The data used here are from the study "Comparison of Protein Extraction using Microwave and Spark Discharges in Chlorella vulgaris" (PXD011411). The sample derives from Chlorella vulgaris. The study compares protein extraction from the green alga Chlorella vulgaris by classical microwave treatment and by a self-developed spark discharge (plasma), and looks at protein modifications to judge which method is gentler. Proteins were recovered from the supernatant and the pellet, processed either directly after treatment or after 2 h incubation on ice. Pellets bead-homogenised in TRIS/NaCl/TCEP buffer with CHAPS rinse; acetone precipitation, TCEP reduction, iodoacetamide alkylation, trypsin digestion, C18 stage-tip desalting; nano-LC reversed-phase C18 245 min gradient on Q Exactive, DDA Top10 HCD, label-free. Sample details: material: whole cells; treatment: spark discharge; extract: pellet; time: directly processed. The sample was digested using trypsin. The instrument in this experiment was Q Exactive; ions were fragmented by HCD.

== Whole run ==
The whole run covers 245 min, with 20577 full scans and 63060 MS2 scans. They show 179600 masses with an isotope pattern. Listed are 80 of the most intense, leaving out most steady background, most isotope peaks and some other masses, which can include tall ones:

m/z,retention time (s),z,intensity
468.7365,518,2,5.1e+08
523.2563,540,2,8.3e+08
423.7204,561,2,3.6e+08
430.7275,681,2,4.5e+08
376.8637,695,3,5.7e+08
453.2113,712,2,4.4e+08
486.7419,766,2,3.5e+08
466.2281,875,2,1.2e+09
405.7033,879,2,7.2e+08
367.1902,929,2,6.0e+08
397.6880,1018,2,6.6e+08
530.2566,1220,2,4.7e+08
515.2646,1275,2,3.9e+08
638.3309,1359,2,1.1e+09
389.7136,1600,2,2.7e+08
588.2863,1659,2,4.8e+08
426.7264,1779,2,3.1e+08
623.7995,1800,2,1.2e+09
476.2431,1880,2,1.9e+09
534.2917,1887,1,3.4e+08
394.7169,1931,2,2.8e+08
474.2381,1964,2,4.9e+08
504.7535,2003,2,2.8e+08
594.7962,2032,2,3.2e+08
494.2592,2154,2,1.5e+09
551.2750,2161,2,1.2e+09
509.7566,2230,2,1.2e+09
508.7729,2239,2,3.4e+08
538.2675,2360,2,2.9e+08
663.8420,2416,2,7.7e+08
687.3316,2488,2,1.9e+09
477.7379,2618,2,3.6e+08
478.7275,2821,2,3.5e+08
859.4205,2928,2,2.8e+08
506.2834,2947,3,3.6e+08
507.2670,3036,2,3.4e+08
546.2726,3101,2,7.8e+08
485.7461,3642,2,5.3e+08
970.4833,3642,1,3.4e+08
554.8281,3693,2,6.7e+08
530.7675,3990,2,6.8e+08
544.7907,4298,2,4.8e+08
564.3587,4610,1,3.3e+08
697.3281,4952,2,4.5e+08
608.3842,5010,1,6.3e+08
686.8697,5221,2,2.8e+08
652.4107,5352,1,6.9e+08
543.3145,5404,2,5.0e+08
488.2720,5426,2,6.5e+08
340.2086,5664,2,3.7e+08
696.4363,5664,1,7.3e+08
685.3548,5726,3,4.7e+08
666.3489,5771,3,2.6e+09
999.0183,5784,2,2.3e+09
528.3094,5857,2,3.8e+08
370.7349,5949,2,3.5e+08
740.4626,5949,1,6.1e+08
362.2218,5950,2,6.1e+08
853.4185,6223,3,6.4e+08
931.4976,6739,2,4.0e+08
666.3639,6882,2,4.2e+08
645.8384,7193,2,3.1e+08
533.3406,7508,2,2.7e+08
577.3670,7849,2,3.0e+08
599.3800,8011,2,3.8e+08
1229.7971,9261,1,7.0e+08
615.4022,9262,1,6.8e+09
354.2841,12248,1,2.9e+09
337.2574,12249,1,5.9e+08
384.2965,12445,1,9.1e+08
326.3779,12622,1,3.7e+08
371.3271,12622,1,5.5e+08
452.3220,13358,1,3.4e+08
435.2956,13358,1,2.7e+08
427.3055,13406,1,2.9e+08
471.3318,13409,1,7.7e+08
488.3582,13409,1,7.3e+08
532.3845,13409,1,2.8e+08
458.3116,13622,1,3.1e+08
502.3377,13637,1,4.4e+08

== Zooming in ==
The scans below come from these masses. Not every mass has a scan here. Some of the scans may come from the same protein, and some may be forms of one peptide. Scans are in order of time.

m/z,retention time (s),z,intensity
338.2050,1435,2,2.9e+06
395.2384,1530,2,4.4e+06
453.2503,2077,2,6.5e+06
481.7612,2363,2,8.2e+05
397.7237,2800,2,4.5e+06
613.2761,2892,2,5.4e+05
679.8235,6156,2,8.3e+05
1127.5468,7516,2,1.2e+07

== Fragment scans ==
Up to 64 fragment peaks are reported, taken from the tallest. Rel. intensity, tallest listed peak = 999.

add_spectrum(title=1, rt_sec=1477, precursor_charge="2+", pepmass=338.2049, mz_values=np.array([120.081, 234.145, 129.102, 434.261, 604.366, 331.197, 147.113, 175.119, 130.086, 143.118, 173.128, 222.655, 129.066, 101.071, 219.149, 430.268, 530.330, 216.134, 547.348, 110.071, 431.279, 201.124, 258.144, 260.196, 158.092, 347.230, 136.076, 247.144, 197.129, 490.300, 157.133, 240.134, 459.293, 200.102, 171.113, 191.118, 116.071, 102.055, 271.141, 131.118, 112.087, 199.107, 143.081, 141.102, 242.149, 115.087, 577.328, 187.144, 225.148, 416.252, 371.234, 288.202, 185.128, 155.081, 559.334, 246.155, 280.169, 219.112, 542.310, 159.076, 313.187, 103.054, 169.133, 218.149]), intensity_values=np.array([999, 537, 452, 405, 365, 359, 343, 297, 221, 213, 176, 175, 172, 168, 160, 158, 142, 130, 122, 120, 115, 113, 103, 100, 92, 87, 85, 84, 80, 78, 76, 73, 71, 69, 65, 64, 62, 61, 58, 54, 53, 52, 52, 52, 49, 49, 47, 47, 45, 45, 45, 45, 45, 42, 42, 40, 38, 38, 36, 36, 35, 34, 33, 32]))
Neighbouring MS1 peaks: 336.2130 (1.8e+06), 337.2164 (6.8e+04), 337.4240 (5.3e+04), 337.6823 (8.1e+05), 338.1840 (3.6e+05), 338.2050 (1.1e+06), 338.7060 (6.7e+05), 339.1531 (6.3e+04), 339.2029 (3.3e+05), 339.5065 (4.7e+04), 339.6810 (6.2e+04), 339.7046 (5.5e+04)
Sequence: AGLSLSK (confidence 0.99)
Explained peaks:
- 101.071: a2
- 129.066: b2
- 129.102: y1-H2O
- 130.086: y1-NH3
- 147.113: y1
- 216.134: y2-H2O
- 234.145: y2
- 240.134: internal GLS-H2O
- 242.149: b3
- 258.144: internal GLS
- 347.230: y3
- 416.252: y4-H2O
- 434.261: y4
- 547.348: y5
- 604.366: y6

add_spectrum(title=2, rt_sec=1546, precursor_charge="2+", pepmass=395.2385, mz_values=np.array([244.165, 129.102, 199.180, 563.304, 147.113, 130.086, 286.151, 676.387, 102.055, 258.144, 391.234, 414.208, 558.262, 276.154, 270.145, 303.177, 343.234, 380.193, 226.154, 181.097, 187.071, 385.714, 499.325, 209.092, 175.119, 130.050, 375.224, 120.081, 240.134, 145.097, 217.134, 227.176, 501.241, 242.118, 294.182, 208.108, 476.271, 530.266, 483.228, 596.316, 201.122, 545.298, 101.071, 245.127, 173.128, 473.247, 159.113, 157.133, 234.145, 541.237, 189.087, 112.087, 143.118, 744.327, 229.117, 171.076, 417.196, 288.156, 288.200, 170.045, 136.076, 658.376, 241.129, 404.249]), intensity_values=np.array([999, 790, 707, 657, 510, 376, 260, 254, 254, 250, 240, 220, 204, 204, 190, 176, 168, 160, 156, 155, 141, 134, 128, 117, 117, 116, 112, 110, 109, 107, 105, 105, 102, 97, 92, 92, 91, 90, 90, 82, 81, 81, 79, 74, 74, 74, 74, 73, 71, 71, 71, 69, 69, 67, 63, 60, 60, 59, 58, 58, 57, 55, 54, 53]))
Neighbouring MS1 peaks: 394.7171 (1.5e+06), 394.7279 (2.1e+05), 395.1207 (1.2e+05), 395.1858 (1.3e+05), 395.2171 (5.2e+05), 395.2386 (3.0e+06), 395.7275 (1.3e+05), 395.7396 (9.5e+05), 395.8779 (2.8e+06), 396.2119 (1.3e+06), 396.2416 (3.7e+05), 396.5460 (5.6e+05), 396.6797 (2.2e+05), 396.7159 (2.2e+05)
Sequence: LLSTVEK (confidence 0.98)
Explained peaks:
- 102.055: imm(E)
- 129.102: y1-H2O
- 130.086: y1-NH3
- 147.113: y1
- 199.180: a2
- 227.176: b2
- 258.144: y2-H2O
- 270.145: internal STV-H2O
- 276.154: y2
- 288.156: internal STV
- 375.224: y3
- 417.196: internal STVE
- 476.271: y4
- 545.298: y5-H2O
- 563.304: y5
- 658.376: y6-H2O
- 676.387: y6
Further peaks fit a co-eluting peptide: REQSGEGVVPK (3+, m/z 395.88): y2 244.165, b2 286.151, y3 343.234, b3 414.208, y5 499.325, b4 501.241, b5 558.262, b7 744.327

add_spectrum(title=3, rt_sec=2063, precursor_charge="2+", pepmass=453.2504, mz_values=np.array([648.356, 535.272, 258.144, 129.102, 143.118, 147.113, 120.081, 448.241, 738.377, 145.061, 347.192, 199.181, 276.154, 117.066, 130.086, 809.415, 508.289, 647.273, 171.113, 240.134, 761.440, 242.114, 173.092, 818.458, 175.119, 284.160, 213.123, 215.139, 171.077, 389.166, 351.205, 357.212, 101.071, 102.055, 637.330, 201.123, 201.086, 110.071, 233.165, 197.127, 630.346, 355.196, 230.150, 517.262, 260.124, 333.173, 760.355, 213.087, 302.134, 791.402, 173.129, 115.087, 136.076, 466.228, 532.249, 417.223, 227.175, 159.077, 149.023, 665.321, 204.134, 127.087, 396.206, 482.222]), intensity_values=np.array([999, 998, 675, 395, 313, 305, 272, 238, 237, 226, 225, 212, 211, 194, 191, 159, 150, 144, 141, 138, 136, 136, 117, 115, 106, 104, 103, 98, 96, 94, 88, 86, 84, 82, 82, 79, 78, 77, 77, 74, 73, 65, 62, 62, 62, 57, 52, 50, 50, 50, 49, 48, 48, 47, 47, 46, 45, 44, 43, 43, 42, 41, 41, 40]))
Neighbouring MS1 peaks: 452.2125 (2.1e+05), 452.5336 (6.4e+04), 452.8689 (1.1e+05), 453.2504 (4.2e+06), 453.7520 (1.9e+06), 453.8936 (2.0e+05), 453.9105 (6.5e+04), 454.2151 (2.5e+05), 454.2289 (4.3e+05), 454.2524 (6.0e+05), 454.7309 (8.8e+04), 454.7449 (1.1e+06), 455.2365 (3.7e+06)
Sequence: SGLLSTAEK (confidence 0.99)
Explained peaks:
- 102.055: imm(E)
- 117.066: a2
- 129.102: y1-H2O
- 130.086: y1-NH3
- 143.118: internal GL-CO
- 145.061: b2
- 147.113: y1
- 171.113: internal GL
- 173.092: internal TA
- 173.129: internal LS-CO
- 199.181: internal LL-CO
- 201.086: internal AE
- 201.123: internal LS
- 227.175: internal LL
- 230.150: a3
- 240.134: b3-H2O
- 242.114: internal STA-H2O
- 258.144: b3
- 260.124: internal STA
- 276.154: y2
- 302.134: internal TAE
- 347.192: y3
- 389.166: internal STAE
- 448.241: y4
- 517.262: y5-H2O
- 535.272: y5
- 630.346: b7
- 648.356: y6
- 761.440: y7
- 818.458: y8

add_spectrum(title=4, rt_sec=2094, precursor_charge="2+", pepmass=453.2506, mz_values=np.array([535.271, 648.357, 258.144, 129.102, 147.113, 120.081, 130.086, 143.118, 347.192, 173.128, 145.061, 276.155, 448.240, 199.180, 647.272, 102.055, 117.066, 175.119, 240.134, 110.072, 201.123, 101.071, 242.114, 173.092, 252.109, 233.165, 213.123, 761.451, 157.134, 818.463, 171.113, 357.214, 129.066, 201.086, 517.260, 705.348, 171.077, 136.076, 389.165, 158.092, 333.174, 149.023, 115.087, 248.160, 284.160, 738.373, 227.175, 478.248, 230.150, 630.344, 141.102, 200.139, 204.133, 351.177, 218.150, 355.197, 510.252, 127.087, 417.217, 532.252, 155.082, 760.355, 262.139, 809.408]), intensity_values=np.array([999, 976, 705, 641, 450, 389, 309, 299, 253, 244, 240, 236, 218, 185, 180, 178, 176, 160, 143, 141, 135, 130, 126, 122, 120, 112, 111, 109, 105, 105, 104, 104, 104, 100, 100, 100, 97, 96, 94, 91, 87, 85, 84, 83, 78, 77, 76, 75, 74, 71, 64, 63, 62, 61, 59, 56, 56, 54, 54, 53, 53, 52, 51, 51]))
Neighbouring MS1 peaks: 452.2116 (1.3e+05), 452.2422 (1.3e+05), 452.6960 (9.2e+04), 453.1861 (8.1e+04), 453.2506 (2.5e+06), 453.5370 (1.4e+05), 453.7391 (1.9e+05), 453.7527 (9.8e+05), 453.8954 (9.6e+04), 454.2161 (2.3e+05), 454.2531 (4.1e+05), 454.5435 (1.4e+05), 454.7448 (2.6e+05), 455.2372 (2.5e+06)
The same precursor as scan 3. The peaks in common include that scan's b7, y1, y2, y3, y4, y5, y6 and y8.
Sequence: SGLLSTAEK (confidence 0.99)
Explained peaks:
- 102.055: imm(E)
- 117.066: a2
- 129.102: y1-H2O
- 130.086: y1-NH3
- 143.118: internal GL-CO
- 145.061: b2
- 147.113: y1
- 155.082: internal TA-H2O
- 171.113: internal GL
- 173.092: internal TA
- 173.128: internal LS-CO
- 199.180: internal LL-CO
- 201.086: internal AE
- 201.123: internal LS
- 227.175: internal LL
- 230.150: a3
- 240.134: b3-H2O
- 258.144: b3
- 276.155: y2
- 347.192: y3
- 389.165: internal STAE
- 448.240: y4
- 517.260: y5-H2O
- 535.271: y5
- 630.344: b7
- 648.357: y6
- 818.463: y8

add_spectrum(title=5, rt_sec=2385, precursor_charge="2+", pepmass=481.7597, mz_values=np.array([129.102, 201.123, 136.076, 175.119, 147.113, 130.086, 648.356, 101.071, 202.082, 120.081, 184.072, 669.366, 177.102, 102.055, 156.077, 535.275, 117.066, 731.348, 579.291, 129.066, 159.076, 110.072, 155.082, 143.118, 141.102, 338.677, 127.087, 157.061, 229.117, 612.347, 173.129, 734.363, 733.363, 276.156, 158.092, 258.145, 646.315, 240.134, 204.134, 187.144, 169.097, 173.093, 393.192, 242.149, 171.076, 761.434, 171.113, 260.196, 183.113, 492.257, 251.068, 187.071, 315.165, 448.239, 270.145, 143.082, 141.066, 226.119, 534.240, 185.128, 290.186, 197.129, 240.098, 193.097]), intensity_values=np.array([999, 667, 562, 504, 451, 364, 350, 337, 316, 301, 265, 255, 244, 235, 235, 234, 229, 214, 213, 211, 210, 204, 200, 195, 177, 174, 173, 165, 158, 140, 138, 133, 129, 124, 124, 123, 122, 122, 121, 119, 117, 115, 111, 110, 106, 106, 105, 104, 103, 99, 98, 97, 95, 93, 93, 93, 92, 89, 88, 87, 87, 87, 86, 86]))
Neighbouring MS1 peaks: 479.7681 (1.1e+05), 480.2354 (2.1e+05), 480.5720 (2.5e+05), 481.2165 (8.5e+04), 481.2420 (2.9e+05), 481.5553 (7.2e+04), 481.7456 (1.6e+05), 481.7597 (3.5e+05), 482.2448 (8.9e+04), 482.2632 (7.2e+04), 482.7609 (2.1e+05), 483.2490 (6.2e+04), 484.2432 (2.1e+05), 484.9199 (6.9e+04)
Relative to scan 4, the neutral mass is about 57.02 Da heavier. Shared peaks include scan 4's y1, y2, y4, y5 and y6. Shifted by that mass: scan 4's b2 to 202.082, b3 to 315.165.
Sequence: [+57.0215]-SGLLSTAEK (confidence 0.70)
Explained peaks:
- 102.055: imm(E)
- 117.066: a1
- 129.102: y1-H2O
- 130.086: y1-NH3
- 147.113: y1
- 184.072: b2-H2O
- 202.082: b2
- 258.145: y2-H2O
- 276.156: y2
- 315.165: b3
- 448.239: y4
- 535.275: y5
- 648.356: y6
- 669.366: b7-H2O
- 761.434: y7

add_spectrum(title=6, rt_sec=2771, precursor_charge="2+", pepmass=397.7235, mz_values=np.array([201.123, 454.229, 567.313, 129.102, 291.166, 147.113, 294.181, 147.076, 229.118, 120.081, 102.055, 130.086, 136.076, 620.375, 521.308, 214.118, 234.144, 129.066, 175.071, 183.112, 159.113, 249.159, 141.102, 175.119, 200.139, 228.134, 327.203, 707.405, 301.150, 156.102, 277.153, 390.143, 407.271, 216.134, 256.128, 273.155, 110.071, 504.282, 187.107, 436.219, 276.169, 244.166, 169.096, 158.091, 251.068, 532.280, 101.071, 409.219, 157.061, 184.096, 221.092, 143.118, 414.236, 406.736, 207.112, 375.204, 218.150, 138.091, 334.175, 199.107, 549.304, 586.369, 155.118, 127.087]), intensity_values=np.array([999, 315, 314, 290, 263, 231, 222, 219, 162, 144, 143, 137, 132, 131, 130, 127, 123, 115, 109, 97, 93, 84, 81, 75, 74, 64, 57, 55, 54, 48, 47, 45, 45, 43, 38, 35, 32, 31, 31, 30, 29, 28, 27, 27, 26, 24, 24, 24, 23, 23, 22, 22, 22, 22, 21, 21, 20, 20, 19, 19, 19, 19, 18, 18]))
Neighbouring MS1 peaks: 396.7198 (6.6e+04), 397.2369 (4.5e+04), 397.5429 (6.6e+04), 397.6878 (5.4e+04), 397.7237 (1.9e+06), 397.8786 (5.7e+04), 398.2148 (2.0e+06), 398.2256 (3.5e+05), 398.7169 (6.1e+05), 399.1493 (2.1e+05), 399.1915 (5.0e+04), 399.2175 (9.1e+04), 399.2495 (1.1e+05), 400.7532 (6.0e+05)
Sequence: SSVNIFK (confidence 0.99)
Explained peaks:
- 120.081: imm(F)
- 129.102: y1-H2O
- 130.086: y1-NH3
- 147.076: a2
- 147.113: y1
- 157.061: b2-H2O
- 175.071: b2
- 256.128: b3-H2O
- 276.169: y2-H2O
- 277.153: y2-NH3
- 294.181: y2
- 301.150: internal SVN
- 327.203: internal VNI
- 375.204: internal NIF
- 414.236: internal SVNI
- 504.282: y4-NH3
- 521.308: y4
- 620.375: y5
- 707.405: y6

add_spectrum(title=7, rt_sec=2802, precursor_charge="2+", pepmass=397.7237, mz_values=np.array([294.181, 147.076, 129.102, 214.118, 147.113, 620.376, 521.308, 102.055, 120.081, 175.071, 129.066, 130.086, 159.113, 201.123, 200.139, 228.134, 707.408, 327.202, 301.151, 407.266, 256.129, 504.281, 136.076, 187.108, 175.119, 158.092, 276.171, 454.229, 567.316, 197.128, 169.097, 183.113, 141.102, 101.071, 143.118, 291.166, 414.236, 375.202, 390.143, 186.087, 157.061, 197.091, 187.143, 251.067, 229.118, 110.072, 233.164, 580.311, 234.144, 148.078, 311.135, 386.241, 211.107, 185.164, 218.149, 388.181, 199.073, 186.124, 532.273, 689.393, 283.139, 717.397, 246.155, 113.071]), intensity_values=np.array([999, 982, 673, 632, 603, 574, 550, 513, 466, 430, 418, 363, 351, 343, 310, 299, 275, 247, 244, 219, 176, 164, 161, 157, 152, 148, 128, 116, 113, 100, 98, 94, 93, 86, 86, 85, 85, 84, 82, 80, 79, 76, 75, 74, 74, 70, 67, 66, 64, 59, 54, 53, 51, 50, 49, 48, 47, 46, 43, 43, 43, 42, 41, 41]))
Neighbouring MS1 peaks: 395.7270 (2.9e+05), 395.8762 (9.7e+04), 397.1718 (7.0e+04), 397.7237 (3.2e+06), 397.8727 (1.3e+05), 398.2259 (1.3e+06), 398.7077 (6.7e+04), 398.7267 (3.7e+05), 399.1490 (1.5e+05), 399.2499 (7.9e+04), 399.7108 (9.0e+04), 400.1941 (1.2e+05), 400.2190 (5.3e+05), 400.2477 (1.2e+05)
Same precursor as scan 6. The peaks in common include scan 6's b2, y1, y2, y4, y5 and y6.
Sequence: SSVNIFK (confidence 0.99)
Explained peaks:
- 120.081: imm(F)
- 129.102: y1-H2O
- 130.086: y1-NH3
- 147.076: a2
- 147.113: y1
- 148.078: a2 isotope
- 157.061: b2-H2O
- 159.113: internal SV-CO
- 169.097: internal SV-H2O
- 175.071: b2
- 186.124: internal VN-CO
- 187.108: internal SV
- 200.139: internal NI-CO
- 214.118: internal VN
- 228.134: internal NI
- 256.129: b3-H2O
- 276.171: y2-H2O
- 283.139: internal SVN-H2O
- 294.181: y2
- 301.151: internal SVN
- 327.202: internal VNI
- 375.202: internal NIF
- 388.181: b4
- 407.266: y3
- 414.236: internal SVNI
- 504.281: y4-NH3
- 521.308: y4
- 620.376: y5
- 689.393: y6-H2O
- 707.408: y6

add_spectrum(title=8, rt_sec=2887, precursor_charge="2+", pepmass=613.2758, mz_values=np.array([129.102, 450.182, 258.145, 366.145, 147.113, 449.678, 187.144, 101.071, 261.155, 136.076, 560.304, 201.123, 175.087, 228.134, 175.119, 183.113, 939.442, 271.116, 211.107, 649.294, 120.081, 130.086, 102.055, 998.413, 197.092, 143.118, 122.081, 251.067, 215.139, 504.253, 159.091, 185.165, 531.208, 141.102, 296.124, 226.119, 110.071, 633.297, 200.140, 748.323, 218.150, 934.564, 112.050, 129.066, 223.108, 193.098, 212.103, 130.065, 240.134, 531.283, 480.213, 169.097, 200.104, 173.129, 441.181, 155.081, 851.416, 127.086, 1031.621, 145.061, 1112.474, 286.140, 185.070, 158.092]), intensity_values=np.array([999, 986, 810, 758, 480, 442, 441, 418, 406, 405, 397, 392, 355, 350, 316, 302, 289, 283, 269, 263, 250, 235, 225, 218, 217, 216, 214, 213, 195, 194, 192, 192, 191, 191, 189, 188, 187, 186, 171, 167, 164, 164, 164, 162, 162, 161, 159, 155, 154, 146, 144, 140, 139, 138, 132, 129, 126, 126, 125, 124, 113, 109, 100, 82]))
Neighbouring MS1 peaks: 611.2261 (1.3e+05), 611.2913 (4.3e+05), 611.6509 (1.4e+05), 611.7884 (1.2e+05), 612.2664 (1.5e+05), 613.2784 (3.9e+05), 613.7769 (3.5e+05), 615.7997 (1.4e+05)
Sequence: LNSYDEGWNK (confidence 0.99)
Explained peaks:
- 102.055: imm(E)
- 129.102: y1-H2O
- 130.086: y1-NH3
- 136.076: imm(Y)
- 147.113: y1
- 159.091: imm(W)
- 200.140: a2
- 211.107: b2-NH3
- 228.134: b2
- 261.155: y2
- 504.253: y4
- 633.297: y5
- 748.323: y6
- 998.413: y8
- 1112.474: y9

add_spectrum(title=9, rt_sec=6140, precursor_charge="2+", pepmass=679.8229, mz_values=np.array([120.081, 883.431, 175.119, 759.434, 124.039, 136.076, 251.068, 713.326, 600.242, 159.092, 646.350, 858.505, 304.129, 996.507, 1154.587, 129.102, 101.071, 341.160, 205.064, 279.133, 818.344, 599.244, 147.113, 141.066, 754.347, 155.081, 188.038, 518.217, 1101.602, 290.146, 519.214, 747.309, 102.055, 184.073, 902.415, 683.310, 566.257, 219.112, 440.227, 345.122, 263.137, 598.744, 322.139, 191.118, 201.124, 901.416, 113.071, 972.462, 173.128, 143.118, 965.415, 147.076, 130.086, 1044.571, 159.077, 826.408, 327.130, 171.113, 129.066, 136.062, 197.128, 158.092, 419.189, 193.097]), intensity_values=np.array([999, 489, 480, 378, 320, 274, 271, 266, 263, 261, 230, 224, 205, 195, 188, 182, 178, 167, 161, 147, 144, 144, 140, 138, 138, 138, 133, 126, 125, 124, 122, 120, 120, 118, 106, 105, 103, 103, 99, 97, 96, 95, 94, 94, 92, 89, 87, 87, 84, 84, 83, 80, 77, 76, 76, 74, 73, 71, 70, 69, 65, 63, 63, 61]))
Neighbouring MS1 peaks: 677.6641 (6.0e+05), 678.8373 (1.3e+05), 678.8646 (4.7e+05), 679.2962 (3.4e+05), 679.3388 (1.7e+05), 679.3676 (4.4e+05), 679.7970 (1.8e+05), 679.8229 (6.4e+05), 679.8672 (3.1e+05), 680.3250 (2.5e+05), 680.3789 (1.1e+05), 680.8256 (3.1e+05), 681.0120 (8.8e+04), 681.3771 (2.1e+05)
Sequence: GM[+15.9949]GTIGIFFEDR (confidence 0.99)
Explained peaks:
- 102.055: imm(E)
- 120.081: imm(F)
- 141.066: b2-CH4SO
- 158.092: y1-NH3
- 175.119: y1
- 205.064: b2
- 290.146: y2
- 345.122: b4-H2O
- 419.189: y3
- 566.257: y4
- 713.326: y5
- 826.408: y6
- 883.431: y7
- 996.507: y8
- 1154.587: y10
Further peaks fit a co-eluting peptide: GTPGWVLTELQR (2+, m/z 678.87): b2 159.077, y5 646.350, y6 759.434, y7 858.505, y9 1101.602

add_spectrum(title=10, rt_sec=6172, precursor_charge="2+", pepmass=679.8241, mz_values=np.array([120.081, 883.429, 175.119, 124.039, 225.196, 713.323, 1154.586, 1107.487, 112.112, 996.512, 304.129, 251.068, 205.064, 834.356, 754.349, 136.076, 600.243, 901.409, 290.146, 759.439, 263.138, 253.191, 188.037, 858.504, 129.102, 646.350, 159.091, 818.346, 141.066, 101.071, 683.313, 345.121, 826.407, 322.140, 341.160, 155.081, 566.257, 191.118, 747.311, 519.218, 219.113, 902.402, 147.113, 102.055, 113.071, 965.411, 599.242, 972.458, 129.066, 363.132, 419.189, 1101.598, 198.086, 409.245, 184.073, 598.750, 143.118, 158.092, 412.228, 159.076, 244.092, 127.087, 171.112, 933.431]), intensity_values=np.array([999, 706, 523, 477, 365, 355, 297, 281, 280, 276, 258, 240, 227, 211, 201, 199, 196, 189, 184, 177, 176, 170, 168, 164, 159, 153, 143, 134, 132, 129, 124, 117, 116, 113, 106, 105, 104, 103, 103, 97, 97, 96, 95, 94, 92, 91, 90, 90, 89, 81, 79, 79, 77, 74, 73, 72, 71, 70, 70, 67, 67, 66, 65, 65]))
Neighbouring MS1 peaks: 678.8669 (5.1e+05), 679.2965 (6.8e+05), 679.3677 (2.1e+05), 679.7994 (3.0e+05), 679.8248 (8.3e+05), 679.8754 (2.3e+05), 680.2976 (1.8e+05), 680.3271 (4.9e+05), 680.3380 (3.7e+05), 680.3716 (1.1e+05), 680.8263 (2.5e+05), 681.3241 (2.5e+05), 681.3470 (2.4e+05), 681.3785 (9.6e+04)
Same precursor as scan 9. The peaks in common include scan 9's y2, y3, y4, y5, y6, y7, y8 and y10.
Sequence: GM[+15.9949]GTIGIFFEDR (confidence 0.99)
Explained peaks:
- 102.055: imm(E)
- 120.081: imm(F)
- 141.066: b2-CH4SO
- 158.092: y1-NH3
- 175.119: y1
- 198.086: b3-CH4SO
- 205.064: b2
- 290.146: y2
- 345.121: b4-H2O
- 363.132: b4
- 419.189: y3
- 566.257: y4
- 713.323: y5
- 826.407: y6
- 883.429: y7
- 996.512: y8
- 1154.586: y10

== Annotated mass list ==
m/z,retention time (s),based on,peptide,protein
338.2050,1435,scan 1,AGLSLSK,Uncharacterized protein (A0A9D4TLX4)
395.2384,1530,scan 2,LLSTVEK,Uncharacterized protein (A0A9D4TLX4)
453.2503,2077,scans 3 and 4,SGLLSTAEK,Uncharacterized protein (A0A9D4TLX4)
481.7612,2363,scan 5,[+57.0215]-SGLLSTAEK (uncertain),"Uncharacterized protein (A0A9D4TLX4), if the peptide is right"
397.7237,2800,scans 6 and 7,SSVNIFK,Uncharacterized protein (A0A9D4TLX4)
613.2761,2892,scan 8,LNSYDEGWNK,Uncharacterized protein (A0A9D4TLX4)
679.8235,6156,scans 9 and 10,GM[+15.9949]GTIGIFFEDR,Uncharacterized protein (A0A9D4TLX4)
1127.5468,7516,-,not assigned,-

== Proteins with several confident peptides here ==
- Scans 1, 2, 3, 4, 6, 7, 8, 9 and 10: 6 peptides of Uncharacterized protein (D9Q98_005489, A0A9D4TLX4). These scans cover residues 38-59, 62-68 and 75-97 of its 183 residues. Scan 5 may belong here too.